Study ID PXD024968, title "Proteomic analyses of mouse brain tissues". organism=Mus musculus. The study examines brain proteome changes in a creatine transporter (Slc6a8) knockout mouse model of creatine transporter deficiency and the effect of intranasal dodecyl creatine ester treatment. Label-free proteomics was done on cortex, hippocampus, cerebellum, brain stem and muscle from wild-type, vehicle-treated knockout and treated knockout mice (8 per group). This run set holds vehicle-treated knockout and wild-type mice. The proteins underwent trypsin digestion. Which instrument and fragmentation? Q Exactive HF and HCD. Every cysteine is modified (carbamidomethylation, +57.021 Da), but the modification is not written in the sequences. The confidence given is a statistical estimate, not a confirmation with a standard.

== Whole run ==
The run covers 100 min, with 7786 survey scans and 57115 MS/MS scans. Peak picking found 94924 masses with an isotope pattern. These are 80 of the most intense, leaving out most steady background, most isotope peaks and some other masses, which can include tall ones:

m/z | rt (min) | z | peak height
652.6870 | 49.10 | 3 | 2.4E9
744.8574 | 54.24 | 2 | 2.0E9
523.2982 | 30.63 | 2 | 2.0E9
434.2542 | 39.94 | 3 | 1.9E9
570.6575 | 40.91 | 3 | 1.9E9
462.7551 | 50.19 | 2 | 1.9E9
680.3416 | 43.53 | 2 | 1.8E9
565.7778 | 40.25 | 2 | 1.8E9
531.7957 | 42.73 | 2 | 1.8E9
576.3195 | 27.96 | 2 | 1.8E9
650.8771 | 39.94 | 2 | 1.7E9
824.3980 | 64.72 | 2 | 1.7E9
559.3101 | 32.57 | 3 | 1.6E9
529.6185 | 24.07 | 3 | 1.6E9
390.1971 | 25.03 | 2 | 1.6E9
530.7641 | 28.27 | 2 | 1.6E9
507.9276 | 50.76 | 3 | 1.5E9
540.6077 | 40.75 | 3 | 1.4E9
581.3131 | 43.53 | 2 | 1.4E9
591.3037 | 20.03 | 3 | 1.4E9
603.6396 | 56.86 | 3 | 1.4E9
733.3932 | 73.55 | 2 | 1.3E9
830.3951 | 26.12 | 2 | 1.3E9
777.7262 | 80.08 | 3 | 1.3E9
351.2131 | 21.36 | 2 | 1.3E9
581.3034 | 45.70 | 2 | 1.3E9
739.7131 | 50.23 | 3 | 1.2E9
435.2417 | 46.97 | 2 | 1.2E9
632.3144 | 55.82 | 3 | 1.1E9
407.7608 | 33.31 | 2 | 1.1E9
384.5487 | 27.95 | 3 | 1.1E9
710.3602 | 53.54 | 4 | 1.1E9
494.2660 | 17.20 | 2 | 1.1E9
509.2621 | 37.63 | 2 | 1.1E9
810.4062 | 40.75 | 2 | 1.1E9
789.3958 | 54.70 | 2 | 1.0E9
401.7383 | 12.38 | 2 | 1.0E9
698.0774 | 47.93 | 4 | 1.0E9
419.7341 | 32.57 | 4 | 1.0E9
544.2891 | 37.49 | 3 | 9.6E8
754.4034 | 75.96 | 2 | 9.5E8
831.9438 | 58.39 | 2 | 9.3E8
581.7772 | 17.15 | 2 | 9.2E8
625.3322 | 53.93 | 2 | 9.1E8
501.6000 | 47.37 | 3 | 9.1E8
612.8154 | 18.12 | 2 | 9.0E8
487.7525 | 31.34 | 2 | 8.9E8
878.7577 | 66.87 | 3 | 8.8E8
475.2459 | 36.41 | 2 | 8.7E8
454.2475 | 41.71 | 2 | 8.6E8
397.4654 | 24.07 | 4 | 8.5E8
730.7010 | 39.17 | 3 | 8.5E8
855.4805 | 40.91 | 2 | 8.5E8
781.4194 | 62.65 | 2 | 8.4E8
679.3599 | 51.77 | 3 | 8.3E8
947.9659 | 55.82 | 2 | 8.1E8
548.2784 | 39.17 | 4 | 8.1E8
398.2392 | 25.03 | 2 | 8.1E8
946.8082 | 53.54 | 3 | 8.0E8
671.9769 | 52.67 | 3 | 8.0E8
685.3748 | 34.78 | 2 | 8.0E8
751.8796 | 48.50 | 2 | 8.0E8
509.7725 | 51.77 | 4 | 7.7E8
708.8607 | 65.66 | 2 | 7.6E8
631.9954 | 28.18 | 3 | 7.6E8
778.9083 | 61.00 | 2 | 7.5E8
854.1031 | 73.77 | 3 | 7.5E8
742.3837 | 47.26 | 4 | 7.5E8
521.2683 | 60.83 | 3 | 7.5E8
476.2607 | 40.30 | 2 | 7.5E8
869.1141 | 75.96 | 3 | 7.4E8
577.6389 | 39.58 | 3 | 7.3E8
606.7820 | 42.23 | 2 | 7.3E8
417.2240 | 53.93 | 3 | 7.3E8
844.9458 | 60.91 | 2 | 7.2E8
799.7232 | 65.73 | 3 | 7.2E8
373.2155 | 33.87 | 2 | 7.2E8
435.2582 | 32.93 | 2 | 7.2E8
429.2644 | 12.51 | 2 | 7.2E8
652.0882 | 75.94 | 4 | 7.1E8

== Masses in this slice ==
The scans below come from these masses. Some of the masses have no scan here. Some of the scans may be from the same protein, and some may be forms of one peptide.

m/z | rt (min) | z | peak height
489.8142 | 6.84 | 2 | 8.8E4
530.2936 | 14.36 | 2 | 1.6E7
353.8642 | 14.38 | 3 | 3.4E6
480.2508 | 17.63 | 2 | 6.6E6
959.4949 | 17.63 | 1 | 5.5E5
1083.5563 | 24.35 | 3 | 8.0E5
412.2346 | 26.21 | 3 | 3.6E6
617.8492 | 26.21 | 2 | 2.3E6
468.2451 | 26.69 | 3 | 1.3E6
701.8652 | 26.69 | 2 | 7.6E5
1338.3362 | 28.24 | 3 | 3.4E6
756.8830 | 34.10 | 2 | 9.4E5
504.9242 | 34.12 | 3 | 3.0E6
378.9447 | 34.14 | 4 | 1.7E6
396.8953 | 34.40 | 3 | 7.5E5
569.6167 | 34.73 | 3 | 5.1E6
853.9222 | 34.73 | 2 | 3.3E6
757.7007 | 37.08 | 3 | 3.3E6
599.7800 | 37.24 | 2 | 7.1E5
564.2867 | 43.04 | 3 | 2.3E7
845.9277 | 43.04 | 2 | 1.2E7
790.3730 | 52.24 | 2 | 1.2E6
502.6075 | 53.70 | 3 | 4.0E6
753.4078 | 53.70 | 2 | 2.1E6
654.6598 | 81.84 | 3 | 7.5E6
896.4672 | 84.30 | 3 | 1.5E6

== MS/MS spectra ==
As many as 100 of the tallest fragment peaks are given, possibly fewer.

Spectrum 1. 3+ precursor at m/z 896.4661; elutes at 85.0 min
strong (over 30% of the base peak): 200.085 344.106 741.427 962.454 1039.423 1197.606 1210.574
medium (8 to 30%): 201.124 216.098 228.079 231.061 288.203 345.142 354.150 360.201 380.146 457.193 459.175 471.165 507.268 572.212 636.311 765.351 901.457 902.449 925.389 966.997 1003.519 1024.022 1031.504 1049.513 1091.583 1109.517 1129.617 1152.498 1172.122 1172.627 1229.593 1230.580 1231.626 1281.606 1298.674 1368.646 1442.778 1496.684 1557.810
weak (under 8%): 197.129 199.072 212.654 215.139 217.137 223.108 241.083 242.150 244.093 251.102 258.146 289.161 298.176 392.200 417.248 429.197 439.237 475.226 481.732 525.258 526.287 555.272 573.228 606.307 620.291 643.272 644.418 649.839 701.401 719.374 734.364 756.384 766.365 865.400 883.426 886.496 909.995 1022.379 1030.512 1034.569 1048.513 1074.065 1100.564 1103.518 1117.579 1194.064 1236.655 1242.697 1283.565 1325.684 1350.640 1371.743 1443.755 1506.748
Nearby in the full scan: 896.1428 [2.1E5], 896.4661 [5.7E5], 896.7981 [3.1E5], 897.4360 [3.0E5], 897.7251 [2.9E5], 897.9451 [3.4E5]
Matched peaks:
* 288.20 = y2
* 417.25 = y3
* 644.42 = y5
* 1129.62 = y9
* 1242.70 = y10
* 1371.74 = y11
* 1442.78 = y12
* 1557.81 = y13
* 967.00 = y16++
* 1074.07 = y18++
* 1172.12 = y20++
* 1236.66 = y21++
* 216.10 = b2
* 345.14 = b3
* 199.07 = b2-NH3
* 1172.63 = y20++ M+1
Peptide: SQEPVTLDFLDAELENEIKVEIR - 90%
Source protein: Voltage-dependent calcium channel subunit alpha-2/delta-1 (Cacna2d1, O08532)

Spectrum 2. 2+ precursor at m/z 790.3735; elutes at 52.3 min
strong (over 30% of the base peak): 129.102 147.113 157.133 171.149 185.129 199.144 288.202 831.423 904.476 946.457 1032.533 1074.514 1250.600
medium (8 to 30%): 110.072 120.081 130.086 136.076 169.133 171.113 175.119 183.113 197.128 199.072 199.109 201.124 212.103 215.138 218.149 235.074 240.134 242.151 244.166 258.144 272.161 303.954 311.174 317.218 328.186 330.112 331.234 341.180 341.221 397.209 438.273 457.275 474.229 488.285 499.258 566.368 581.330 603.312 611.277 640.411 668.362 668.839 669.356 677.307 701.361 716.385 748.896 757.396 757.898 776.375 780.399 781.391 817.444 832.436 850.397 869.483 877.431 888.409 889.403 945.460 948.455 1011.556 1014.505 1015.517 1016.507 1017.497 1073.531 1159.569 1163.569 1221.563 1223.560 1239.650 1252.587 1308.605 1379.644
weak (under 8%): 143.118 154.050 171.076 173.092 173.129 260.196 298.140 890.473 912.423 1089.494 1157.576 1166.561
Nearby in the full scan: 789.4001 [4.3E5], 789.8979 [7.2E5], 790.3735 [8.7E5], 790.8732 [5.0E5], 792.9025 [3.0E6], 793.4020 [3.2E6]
Matched peaks:
* 147.11 = y1
* 218.15 = y2
* 331.23 = y3
* 581.33 = y5
* 668.36 = y6
* 831.42 = y7
* 946.46 = y8
* 1017.50 = y9
* 1074.51 = y10
* 611.28 = y11++
* 185.13 = b2
* 272.16 = b3
* 129.10 = y1-H2O
* 130.09 = y1-NH3
* 201.12 = y2-NH3
* 341.18 = b4-H2O
* 157.13 = a2
* 244.17 = a3
* 136.08 = imm. Y
Peptide: ALSSM(+15.99)GAN(+0.98)YSSYLAK - 98%
Source protein: Troponin T, fast skeletal muscle (Tnnt3, Q9QZ47)

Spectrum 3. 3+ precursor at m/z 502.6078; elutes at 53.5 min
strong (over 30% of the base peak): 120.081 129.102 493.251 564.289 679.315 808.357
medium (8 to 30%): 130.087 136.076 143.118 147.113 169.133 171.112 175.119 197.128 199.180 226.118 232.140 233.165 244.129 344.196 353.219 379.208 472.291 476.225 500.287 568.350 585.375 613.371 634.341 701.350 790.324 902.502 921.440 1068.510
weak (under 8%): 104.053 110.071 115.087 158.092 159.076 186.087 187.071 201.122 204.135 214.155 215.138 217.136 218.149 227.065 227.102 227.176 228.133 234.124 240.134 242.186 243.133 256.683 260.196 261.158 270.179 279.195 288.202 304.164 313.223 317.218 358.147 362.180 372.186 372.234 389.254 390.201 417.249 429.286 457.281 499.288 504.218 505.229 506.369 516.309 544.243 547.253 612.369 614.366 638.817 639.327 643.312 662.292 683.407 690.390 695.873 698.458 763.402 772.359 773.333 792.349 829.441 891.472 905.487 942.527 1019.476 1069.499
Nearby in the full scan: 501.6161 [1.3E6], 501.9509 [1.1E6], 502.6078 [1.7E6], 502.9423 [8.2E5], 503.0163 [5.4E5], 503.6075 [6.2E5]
Matched peaks:
* 175.12 = y1
* 232.14 = y2
* 379.21 = y3
* 493.25 = y4
* 564.29 = y5
* 679.32 = y6
* 808.36 = y7
* 921.44 = y8
* 1068.51 = y9
* 242.19 = b2
* 585.38 = b5
* 698.46 = b6
* 942.53 = b8
* 158.09 = y1-NH3
* 362.18 = y3-NH3
* 476.23 = y4-NH3
* 662.29 = y6-NH3
* 568.35 = b5-NH3
* 344.20 = int PVF
* 390.20 = int FIE
* 457.28 = int PVFI
* 472.29 = int KPVF
* 505.23 = int FIED
* 701.35 = int PVFIED
* 120.08 = imm. F
Peptide: IKPVFIEDANFGR - 98%
Source protein: Voltage-dependent calcium channel subunit alpha-2/delta-1 (Cacna2d1, O08532)
Probable second peptide in the scan: AVGIVATTGVSTEIGK [z=3] - y1 147.11, b2 171.11, y2 204.14, b3 228.13, y3 317.22, b7 612.37, y6 634.34, y9 891.47

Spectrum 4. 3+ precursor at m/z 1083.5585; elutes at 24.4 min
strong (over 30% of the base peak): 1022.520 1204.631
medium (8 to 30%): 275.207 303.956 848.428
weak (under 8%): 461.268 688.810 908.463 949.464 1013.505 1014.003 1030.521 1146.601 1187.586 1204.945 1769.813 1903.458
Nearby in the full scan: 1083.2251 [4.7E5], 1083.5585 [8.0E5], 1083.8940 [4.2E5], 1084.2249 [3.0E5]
Matched peaks: none made
Peptide: no reliable match

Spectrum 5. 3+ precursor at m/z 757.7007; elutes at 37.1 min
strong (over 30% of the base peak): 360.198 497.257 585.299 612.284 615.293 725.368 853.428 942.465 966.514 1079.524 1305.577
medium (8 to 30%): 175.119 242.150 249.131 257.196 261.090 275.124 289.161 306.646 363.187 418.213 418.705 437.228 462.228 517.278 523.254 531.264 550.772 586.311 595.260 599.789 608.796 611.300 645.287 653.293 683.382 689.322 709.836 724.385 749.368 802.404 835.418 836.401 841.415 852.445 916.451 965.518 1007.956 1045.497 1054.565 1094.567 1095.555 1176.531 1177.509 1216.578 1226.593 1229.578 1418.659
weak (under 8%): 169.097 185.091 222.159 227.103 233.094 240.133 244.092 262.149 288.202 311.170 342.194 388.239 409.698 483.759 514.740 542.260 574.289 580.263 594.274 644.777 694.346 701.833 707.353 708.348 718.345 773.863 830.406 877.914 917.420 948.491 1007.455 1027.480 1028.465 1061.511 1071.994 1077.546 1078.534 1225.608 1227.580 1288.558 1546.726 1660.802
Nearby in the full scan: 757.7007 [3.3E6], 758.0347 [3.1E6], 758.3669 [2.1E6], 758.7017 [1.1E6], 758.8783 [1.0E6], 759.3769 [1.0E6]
Matched peaks:
* 175.12 = y1
* 289.16 = y2
* 360.20 = y3
* 497.26 = y4
* 249.13 = y4++
* 612.28 = y5
* 306.65 = y5++
* 725.37 = y6
* 363.19 = y6++
* 853.43 = y7
* 966.51 = y8
* 483.76 = y8++
* 1095.56 = y9
* 1226.59 = y10
* 877.91 = y15++
* 1007.96 = y17++
* 1071.99 = y18++
* 257.20 = b2
* 388.24 = b3
* 517.28 = b4
* 689.32 = b6
* 802.40 = b7
* 916.45 = b8
* 1045.50 = b9
* 523.25 = b9++
* 1176.53 = b10
* 1305.58 = b11
* 653.29 = b11++
* 1418.66 = b12
* 709.84 = b12++
* 1546.73 = b13
* 773.86 = b13++
* 830.41 = b14++
* 594.27 = y5-H2O
* 595.26 = y5-NH3
* 707.35 = y6-H2O
* 708.35 = y6-NH3
* 835.42 = y7-H2O
* 836.40 = y7-NH3
* 418.21 = y7-H2O++
* 418.71 = y7-NH3++
* 948.49 = y8-H2O
* 1077.55 = y9-H2O
* 1078.53 = y9-NH3
* 1027.48 = b9-H2O
* 1028.47 = b9-NH3
* 514.74 = b9-NH3++
* 580.26 = b10-NH3++
* 1288.56 = b11-NH3
* 644.78 = b11-NH3++
* 233.09 = int ME-CO
* 242.15 = int IQ
* 244.09 = int NE
* 261.09 = int ME
Peptide: KKMEGDLNEMEIQLS(+27.99)HANR - 90%
Source protein: Myosin-7 (Myh7, Q91Z83)

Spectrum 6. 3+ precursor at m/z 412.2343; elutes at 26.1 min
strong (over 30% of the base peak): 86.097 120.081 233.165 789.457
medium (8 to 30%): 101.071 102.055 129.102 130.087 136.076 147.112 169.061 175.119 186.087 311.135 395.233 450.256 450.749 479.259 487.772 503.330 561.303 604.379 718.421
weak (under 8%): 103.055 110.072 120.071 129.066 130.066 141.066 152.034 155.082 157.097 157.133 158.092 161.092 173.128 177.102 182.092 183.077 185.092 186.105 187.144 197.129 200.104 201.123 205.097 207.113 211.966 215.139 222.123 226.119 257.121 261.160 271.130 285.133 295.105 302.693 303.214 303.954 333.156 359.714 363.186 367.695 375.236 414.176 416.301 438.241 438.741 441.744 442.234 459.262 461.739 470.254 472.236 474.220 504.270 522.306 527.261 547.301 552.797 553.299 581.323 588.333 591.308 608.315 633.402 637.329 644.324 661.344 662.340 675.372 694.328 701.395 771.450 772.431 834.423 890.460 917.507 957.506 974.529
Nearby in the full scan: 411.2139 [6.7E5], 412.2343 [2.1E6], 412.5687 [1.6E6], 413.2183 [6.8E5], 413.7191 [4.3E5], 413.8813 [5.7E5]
Matched peaks:
* 175.12 = y1
* 303.21 = y2
* 416.30 = y3
* 503.33 = y4
* 604.38 = y5
* 302.69 = y5++
* 718.42 = y6
* 359.71 = y6++
* 789.46 = y7
* 395.23 = y7++
* 459.26 = y8++
* 974.53 = y9
* 487.77 = y9++
* 561.30 = y10++
* 261.16 = b2
* 158.09 = y1-NH3
* 701.40 = y6-NH3
* 771.45 = y7-H2O
* 772.43 = y7-NH3
* 450.26 = y8-H2O++
* 450.75 = y8-NH3++
* 957.51 = y9-NH3
* 479.26 = y9-NH3++
* 552.80 = y10-NH3++
* 233.17 = a2
* 173.13 = int SL-CO
* 177.10 = int FG-CO
* 186.09 = int GQ
* 200.10 = int QA
* 201.12 = int SL
* 205.10 = int FG
* 333.16 = int FGQ
* 86.10 = imm. L/I
* 101.07 = imm. Q
* 120.08 = imm. F
* 553.30 = y10-NH3++ M+1
Peptide: IFGQANTSLKR - 99%
Source protein: Long-chain-fatty-acid--CoA ligase 1 (Acsl1, P41216)

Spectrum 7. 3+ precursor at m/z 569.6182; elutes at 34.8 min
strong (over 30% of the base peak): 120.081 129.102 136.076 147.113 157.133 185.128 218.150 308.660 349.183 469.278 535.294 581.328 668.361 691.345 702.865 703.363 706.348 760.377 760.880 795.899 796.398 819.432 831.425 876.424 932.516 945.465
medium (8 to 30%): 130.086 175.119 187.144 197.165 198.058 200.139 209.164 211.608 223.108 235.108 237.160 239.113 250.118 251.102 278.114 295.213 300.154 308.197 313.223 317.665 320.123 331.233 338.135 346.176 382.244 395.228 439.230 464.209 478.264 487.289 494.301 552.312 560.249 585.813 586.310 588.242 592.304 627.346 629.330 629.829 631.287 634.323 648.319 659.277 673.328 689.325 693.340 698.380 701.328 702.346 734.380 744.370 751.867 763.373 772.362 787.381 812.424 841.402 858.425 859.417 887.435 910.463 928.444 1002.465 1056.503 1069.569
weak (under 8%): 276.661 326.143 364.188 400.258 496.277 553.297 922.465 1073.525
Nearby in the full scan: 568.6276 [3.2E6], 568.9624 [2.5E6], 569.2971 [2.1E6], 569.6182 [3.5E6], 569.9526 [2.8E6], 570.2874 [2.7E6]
Against scan 2, the neutral mass is about 127.10 Da heavier. The peaks in common include scan 2's y1, y2, y3, y5, y6 and y7.
Matched peaks:
* 147.11 = y1
* 218.15 = y2
* 331.23 = y3
* 494.30 = y4
* 581.33 = y5
* 668.36 = y6
* 831.43 = y7
* 945.47 = y8
* 1073.53 = y10
* 200.14 = b2
* 313.22 = b3
* 400.26 = b4
* 487.29 = b5
* 634.32 = b6
* 317.67 = b6++
* 691.35 = b7
* 346.18 = b7++
* 876.42 = b9
* 129.10 = y1-H2O
* 130.09 = y1-NH3
* 928.44 = y8-NH3
* 1056.50 = y10-NH3
* 295.21 = b3-H2O
* 382.24 = b4-H2O
* 469.28 = b5-H2O
* 308.66 = b6-H2O++
* 627.35 = b7-CH4SO
* 673.33 = b7-H2O
* 698.38 = b8-CH4SO
* 744.37 = b8-H2O
* 812.42 = b9-CH4SO
* 772.36 = b15-NH3++
* 320.12 = int YSS-H2O
* 338.14 = int YSS
* 364.19 = int SYL
* 136.08 = imm. Y
Peptide: KALSSM(+15.99)GANYSSYLAK - 99%
Source protein: Troponin T, fast skeletal muscle (Tnnt3, Q9QZ47)
Probable second peptide in the scan: IADFSTHLINKDSSR [z=3] - y1 175.12, b2 185.13, b3 300.15, y3 349.18, y4 464.21, y5 592.30, y6 706.35, y7 819.43, y8 932.52, y9 1069.57

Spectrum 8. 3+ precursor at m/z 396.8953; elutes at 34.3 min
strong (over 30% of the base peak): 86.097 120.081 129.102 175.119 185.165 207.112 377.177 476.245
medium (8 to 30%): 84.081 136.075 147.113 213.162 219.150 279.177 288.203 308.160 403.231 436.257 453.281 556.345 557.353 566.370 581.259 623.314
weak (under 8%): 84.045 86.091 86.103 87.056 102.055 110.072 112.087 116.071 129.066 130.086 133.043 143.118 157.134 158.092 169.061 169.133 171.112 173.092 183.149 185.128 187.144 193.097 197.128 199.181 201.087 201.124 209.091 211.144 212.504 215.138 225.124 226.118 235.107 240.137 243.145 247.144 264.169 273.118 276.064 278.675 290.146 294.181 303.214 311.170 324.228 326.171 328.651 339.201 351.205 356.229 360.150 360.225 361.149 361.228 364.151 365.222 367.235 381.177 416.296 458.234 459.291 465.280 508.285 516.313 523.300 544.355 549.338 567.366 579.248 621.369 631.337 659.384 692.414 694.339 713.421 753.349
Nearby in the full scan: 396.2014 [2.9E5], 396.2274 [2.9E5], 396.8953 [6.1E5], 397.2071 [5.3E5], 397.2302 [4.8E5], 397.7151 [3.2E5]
Matched peaks:
* 175.12 = y1
* 290.15 = y2
* 377.18 = y3
* 476.25 = y4
* 623.31 = y5
* 243.15 = b2
* 453.28 = b4
* 566.37 = b5
* 158.09 = y1-NH3
* 273.12 = y2-NH3
* 360.15 = y3-NH3
* 458.23 = y4-H2O
* 226.12 = b2-NH3
* 436.26 = b4-NH3
* 549.34 = b5-NH3
* 87.06 = a1
* 183.15 = int PI-CO
* 211.14 = int PI
* 219.15 = int FV-CO
* 247.14 = int FV
* 324.23 = int PII
* 360.23 = int IFV
* 84.08 = imm. K-NH3
* 86.10 = imm. L/I
* 112.09 = imm. R-NH3
* 120.08 = imm. F
Peptide: NKPIIFVSDR - 98%
Source protein: Calpain-3 (Capn3, Q64691)

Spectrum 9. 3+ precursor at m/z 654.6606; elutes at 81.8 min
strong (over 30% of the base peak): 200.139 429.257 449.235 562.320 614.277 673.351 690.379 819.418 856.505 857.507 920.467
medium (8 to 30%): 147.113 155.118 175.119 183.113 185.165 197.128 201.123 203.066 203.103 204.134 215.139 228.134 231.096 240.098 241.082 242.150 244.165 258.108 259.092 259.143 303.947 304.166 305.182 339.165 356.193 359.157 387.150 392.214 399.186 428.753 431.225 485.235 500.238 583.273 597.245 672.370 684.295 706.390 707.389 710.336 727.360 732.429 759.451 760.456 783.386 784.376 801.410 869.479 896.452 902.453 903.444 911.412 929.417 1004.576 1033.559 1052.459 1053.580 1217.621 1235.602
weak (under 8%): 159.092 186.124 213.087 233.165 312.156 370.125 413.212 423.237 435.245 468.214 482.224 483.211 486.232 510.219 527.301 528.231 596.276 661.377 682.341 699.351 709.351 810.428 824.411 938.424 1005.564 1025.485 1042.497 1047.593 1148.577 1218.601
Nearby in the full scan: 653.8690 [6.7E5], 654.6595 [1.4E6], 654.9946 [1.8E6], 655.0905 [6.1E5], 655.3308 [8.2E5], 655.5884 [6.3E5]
Matched peaks:
* 147.11 = y1
* 204.13 = y2
* 305.18 = y3
* 392.21 = y4
* 449.24 = y5
* 562.32 = y6
* 690.38 = y7
* 819.42 = y8
* 920.47 = y9
* 1033.56 = y10
* 1148.58 = y11
* 1235.60 = y12
* 228.13 = b2
* 356.19 = b3
* 485.24 = b4
* 614.28 = b5
* 727.36 = b6
* 929.42 = b8
* 1042.50 = b9
* 186.12 = y2-H2O
* 431.23 = y5-H2O
* 672.37 = y7-H2O
* 673.35 = y7-NH3
* 801.41 = y8-H2O
* 902.45 = y9-H2O
* 903.44 = y9-NH3
* 339.17 = b3-NH3
* 597.25 = b5-NH3
* 709.35 = b6-H2O
* 710.34 = b6-NH3
* 911.41 = b8-H2O
* 1025.49 = b9-NH3
* 200.14 = a2
* 183.11 = int IS-H2O
* 197.13 = int LT-H2O
* 201.12 = int IS
* 203.07 = int SD
* 203.10 = int TE-CO
* 213.09 = int TE-H2O
* 215.14 = int LT
* 231.10 = int TE
* 240.10 = int QE-H2O
* 241.08 = int EE-H2O
* 242.15 = int LQ
* 258.11 = int QE
* 259.09 = int EE
* 359.16 = int TEQ
* 387.15 = int QEE
* 500.24 = int LQEE
Peptide: NLQEEISDLTEQLGSTGK - 99%
Source protein: Myosin-7 (Myh7, Q91Z83)

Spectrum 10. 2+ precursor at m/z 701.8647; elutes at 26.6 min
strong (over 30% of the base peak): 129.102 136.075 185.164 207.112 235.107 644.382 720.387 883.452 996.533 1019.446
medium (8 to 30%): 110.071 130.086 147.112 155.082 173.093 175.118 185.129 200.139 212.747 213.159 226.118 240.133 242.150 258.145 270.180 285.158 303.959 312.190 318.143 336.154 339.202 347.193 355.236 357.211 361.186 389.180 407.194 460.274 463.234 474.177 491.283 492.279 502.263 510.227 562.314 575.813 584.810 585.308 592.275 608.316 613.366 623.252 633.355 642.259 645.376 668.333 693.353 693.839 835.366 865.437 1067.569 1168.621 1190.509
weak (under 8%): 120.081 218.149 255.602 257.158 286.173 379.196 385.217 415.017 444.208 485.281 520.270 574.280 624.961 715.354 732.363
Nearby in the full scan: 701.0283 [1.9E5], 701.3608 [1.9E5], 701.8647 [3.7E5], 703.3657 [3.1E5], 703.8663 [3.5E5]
Matched peaks:
* 147.11 = y1
* 491.28 = y4
* 562.31 = y5
* 633.36 = y6
* 720.39 = y7
* 883.45 = y8
* 996.53 = y9
* 1067.57 = y10
* 1168.62 = y11
* 584.81 = y11++
* 235.11 = b2
* 336.15 = b3
* 407.19 = b4
* 520.27 = b5
* 129.10 = y1-H2O
* 130.09 = y1-NH3
* 258.15 = y2-H2O
* 865.44 = y8-H2O
* 575.81 = y11-H2O++
* 318.14 = b3-H2O
* 389.18 = b4-H2O
* 502.26 = b5-H2O
* 207.11 = a2
* 379.20 = a4
* 492.28 = a5
* 693.35 = precursor-NH3++
* 155.08 = int AT-H2O
* 173.09 = int AT
* 185.13 = int AL
* 286.17 = int TAL
* 357.21 = int ATAL
* 136.08 = imm. Y
* 585.31 = y11++ M+1
Peptide: YATALYSAASKEK - 99%
Source protein: ATP synthase peripheral stalk subunit OSCP, mitochondrial (Atp5po, Q9DB20)
Probable second peptide in the scan: VLGNPSNEEMNAK [z=2] - b2 213.16, y2 218.15, b3 270.18, y4 463.23, y5 592.28, y9 1019.45, y11 1190.51

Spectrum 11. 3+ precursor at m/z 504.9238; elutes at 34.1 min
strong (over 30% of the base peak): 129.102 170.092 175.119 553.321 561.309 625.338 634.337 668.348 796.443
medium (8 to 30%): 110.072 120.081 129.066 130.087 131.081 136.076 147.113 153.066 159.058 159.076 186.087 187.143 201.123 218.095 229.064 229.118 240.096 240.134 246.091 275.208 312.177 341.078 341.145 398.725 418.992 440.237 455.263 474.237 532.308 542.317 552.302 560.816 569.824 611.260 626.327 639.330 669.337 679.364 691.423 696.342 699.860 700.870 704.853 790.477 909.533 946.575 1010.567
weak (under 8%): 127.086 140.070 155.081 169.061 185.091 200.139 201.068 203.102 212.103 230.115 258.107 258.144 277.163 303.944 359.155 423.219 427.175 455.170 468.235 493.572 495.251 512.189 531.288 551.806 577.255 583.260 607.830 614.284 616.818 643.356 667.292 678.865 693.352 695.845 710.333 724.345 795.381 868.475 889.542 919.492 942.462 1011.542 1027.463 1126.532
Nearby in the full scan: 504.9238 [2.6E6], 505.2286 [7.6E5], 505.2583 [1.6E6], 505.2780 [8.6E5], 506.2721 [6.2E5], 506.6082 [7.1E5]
Matched peaks:
* 175.12 = y1
* 312.18 = y2
* 440.24 = y3
* 553.32 = y4
* 277.16 = y4++
* 668.35 = y5
* 796.44 = y6
* 398.73 = y6++
* 909.53 = y7
* 455.26 = y7++
* 1010.57 = y8
* 569.82 = y9++
* 634.34 = y10++
* 699.86 = y11++
* 246.09 = b2
* 423.22 = b7++
* 560.82 = y9-H2O++
* 561.31 = y9-NH3++
* 625.34 = y10-H2O++
* 229.06 = b2-NH3
* 218.10 = a2
* 341.15 = int EQT-H2O
* 359.16 = int EQT
* 110.07 = imm. H
Peptide: NMEQTIKDLQHR - 99%
Source protein: Myosin-7 (Myh7, Q91Z83) (or a close relative)

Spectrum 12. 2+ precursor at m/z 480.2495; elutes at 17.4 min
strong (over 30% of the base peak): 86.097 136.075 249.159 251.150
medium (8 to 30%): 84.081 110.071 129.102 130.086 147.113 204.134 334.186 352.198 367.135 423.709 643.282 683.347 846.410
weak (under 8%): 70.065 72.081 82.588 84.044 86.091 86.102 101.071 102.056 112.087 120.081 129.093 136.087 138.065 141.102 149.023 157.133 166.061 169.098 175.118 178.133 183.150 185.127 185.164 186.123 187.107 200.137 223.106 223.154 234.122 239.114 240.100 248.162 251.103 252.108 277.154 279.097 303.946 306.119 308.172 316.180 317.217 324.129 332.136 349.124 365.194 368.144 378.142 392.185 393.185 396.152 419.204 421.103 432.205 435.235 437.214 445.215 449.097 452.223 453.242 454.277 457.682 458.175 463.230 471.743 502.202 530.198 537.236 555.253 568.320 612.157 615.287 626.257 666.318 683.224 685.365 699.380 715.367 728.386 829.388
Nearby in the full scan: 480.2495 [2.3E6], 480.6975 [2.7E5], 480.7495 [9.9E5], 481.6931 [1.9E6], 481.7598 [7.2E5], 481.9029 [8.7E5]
Matched peaks:
* 147.11 = y1
* 204.13 = y2
* 317.22 = y3
* 454.28 = y4
* 568.32 = y5
* 683.35 = y6
* 846.41 = y7
* 423.71 = y7++
* 277.15 = b2
* 392.19 = b3
* 643.28 = b5
* 129.10 = y1-H2O
* 130.09 = y1-NH3
* 186.12 = y2-H2O
* 187.11 = y2-NH3
* 666.32 = y6-NH3
* 829.39 = y7-NH3
* 626.26 = b5-NH3
* 249.16 = a2
* 615.29 = a5
* 223.15 = int HL-CO
* 251.10 = int YD-CO
* 251.15 = int HL
* 252.11 = int NH
* 279.10 = int YD
* 308.17 = int HLG
* 365.19 = int NHL
* 367.14 = int DNH
* 530.20 = int YDNH
* 84.08 = imm. K-NH3
* 86.10 = imm. L/I
* 110.07 = imm. H
* 136.08 = imm. Y
Peptide: LYDNHLGK - 99%
Source protein: Myosin-7 (Myh7, Q91Z83) (or a close relative)

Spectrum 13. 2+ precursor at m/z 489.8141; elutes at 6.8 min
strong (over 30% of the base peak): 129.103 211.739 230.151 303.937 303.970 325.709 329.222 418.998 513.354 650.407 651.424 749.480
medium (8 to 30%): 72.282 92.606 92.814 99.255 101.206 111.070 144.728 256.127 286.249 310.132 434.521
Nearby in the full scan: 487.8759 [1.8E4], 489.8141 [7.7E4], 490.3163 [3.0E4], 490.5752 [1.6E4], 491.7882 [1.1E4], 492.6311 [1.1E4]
Matched peaks:
* 513.35 = y4
* 650.41 = y5
* 325.71 = y5++
* 749.48 = y6
* 230.15 = b2
* 329.22 = b3
* 129.10 = y1-H2O
Peptide: TKVHIRPK - 90%
Source protein: Cytosol aminopeptidase (Lap3, Q9CPY7)

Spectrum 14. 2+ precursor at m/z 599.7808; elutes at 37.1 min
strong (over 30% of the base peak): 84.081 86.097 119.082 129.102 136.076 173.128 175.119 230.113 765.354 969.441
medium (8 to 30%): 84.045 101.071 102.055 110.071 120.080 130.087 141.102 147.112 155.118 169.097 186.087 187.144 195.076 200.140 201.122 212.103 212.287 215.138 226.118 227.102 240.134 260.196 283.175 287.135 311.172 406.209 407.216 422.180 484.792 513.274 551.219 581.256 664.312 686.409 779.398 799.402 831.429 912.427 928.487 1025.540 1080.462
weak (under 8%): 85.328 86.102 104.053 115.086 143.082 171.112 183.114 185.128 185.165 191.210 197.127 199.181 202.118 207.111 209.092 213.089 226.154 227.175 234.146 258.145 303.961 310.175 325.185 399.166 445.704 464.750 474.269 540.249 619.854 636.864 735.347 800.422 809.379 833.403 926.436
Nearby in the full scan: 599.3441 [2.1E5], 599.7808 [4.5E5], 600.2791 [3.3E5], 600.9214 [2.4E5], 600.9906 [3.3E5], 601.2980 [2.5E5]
Matched peaks:
* 175.12 = y1
* 422.18 = y3
* 551.22 = y4
* 664.31 = y5
* 765.35 = y6
* 912.43 = y7
* 969.44 = y8
* 230.11 = b2
* 287.14 = b3
* 540.25 = y9-H2O++
* 212.10 = b2-H2O
* 213.09 = b2-NH3
* 202.12 = a2
* 84.05 = imm. E-H2O
* 86.10 = imm. L/I
* 101.07 = imm. Q
* 102.06 = imm. E
* 120.08 = imm. F
Peptide: TQGFTLESCR - 99%
Source protein: Calpain-3 (Capn3, Q64691)

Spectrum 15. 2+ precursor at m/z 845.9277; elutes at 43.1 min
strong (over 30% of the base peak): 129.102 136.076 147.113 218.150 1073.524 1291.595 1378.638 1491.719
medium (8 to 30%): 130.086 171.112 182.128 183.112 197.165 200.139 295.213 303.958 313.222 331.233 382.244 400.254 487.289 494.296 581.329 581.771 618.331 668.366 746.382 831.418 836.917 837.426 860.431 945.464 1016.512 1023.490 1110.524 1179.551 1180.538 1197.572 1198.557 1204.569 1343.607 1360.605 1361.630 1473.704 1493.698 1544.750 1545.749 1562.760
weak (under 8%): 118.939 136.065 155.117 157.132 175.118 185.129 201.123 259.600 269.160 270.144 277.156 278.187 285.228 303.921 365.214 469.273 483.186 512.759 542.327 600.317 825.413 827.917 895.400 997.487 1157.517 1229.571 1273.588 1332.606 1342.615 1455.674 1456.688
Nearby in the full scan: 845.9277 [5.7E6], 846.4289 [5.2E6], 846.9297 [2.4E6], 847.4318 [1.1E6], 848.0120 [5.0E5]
Against scan 7, the neutral mass is about 15.99 Da lighter. Recurring here: scan 7's y2, y3, y4, y5, y6, y7, y8 and y10. Moved by the same mass: that scan's b6 to 618.33, b9 to 860.43.
Matched peaks:
* 147.11 = y1
* 218.15 = y2
* 331.23 = y3
* 494.30 = y4
* 581.33 = y5
* 668.37 = y6
* 831.42 = y7
* 945.46 = y8
* 1016.51 = y9
* 1073.52 = y10
* 1204.57 = y11
* 1291.60 = y12
* 1378.64 = y13
* 1491.72 = y14
* 1562.76 = y15
* 200.14 = b2
* 313.22 = b3
* 400.25 = b4
* 487.29 = b5
* 618.33 = b6
* 746.38 = b8
* 860.43 = b9
* 1023.49 = b10
* 1110.52 = b11
* 1197.57 = b12
* 1360.61 = b13
* 1473.70 = b14
* 1544.75 = b15
* 129.10 = y1-H2O
* 130.09 = y1-NH3
* 201.12 = y2-NH3
* 1273.59 = y12-H2O
* 1545.75 = y15-NH3
* 182.13 = b2-H2O
* 183.11 = b2-NH3
* 295.21 = b3-H2O
* 382.24 = b4-H2O
* 469.27 = b5-H2O
* 600.32 = b6-H2O
* 1179.55 = b12-H2O
* 1180.54 = b12-NH3
* 1342.62 = b13-H2O
* 1343.61 = b13-NH3
* 1455.67 = b14-H2O
* 1456.69 = b14-NH3
* 285.23 = a3
* 836.92 = precursor-H2O++
* 837.43 = precursor-NH3++
* 157.13 = int AL-CO
* 185.13 = int AL
* 277.16 = int YL
* 136.08 = imm. Y
Peptide: KALSSMGANYSSYLAK - 99%
Source protein: Troponin T, fast skeletal muscle (Tnnt3, Q9QZ47)

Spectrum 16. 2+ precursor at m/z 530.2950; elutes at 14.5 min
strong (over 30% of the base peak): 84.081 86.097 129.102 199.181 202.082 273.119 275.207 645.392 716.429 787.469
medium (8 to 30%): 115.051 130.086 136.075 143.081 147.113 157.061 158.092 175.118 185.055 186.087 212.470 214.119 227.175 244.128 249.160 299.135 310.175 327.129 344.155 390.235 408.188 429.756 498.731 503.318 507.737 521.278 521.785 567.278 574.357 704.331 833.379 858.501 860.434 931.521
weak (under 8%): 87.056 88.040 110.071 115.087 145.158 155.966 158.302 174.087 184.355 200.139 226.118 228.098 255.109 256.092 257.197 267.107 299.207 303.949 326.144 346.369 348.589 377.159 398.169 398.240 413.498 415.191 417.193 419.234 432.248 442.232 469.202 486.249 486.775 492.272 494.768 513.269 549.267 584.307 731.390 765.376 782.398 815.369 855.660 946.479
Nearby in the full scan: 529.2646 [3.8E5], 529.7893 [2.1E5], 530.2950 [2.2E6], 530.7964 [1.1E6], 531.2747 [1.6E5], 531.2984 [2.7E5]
Matched peaks:
* 147.11 = y1
* 275.21 = y2
* 390.24 = y3
* 503.32 = y4
* 574.36 = y5
* 645.39 = y6
* 716.43 = y7
* 787.47 = y8
* 858.50 = y9
* 429.76 = y9++
* 486.78 = y10++
* 202.08 = b2
* 273.12 = b3
* 344.16 = b4
* 415.19 = b5
* 129.10 = y1-H2O
* 130.09 = y1-NH3
* 257.20 = y2-H2O
* 185.06 = b2-NH3
* 255.11 = b3-H2O
* 256.09 = b3-NH3
* 326.14 = b4-H2O
* 327.13 = b4-NH3
* 398.17 = b5-NH3
* 469.20 = b6-NH3
* 174.09 = a2
* 115.09 = int AA-CO
* 143.08 = int AA
* 158.09 = int NA-CO
* 186.09 = int NA
* 214.12 = int AAA
* 244.13 = int DK
* 84.08 = imm. K-NH3
* 86.10 = imm. L/I
* 87.06 = imm. N
* 88.04 = imm. D
Peptide: SNAAAAALDKK - 99%
Source protein: Myosin-7 (Myh7, Q91Z83) (or a close relative)

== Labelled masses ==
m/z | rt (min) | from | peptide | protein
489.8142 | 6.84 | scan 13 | TKVHIRPK | Lap3
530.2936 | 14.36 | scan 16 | SNAAAAALDKK | Myh7 (or a close relative)
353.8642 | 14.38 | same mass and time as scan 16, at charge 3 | SNAAAAALDKK | Myh7 (or a close relative)
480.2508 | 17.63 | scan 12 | LYDNHLGK | Myh7 (or a close relative)
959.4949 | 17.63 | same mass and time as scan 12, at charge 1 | LYDNHLGK | Myh7 (or a close relative)
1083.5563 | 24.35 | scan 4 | not assigned | -
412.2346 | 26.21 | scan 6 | IFGQANTSLKR | Acsl1
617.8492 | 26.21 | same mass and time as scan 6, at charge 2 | IFGQANTSLKR | Acsl1
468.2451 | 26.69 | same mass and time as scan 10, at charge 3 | YATALYSAASKEK | Atp5po
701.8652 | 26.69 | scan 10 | YATALYSAASKEK | Atp5po
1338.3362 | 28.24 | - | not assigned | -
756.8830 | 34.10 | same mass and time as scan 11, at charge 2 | NMEQTIKDLQHR | Myh7 (or a close relative)
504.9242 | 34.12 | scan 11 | NMEQTIKDLQHR | Myh7 (or a close relative)
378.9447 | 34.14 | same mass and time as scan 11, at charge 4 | NMEQTIKDLQHR | Myh7 (or a close relative)
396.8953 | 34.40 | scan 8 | NKPIIFVSDR | Capn3
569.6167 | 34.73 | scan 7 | KALSSM(+15.99)GANYSSYLAK | Tnnt3
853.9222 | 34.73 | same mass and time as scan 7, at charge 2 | KALSSM(+15.99)GANYSSYLAK | Tnnt3
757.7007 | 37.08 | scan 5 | KKMEGDLNEMEIQLS(+27.99)HANR | Myh7
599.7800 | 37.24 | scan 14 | TQGFTLESCR | Capn3
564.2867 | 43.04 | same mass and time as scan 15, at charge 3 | KALSSMGANYSSYLAK | Tnnt3
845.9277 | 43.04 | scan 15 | KALSSMGANYSSYLAK | Tnnt3
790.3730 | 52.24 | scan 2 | ALSSM(+15.99)GAN(+0.98)YSSYLAK | Tnnt3
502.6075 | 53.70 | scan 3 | IKPVFIEDANFGR | Cacna2d1
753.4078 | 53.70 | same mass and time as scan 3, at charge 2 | IKPVFIEDANFGR | Cacna2d1
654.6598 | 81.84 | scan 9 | NLQEEISDLTEQLGSTGK | Myh7
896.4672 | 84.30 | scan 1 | SQEPVTLDFLDAELENEIKVEIR | Cacna2d1

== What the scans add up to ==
- Scans 1 and 3: 2 peptides of Voltage-dependent calcium channel subunit alpha-2/delta-1 (Cacna2d1, O08532). These scans cover residues 145-157 and 553-575 of its 1103 residues.
- Scans 2, 7 and 15: 2 peptides of Troponin T, fast skeletal muscle (Tnnt3, Q9QZ47). These scans cover residues 159-174 of its 272 residues.
- Scans 5, 9, 11, 12 and 16: 5 peptides of Myosin-7 (Myh7, Q91Z83). These scans cover residues 552-559, 1435-1445, 1504-1521, 1616-1634 and 1785-1796 of its 1935 residues. 3 of the peptides could also come from a close relative.
- Scans 8 and 14: 2 peptides of Calpain-3 (Capn3, Q64691). These scans cover residues 599-608 and 689-698 of its 821 residues.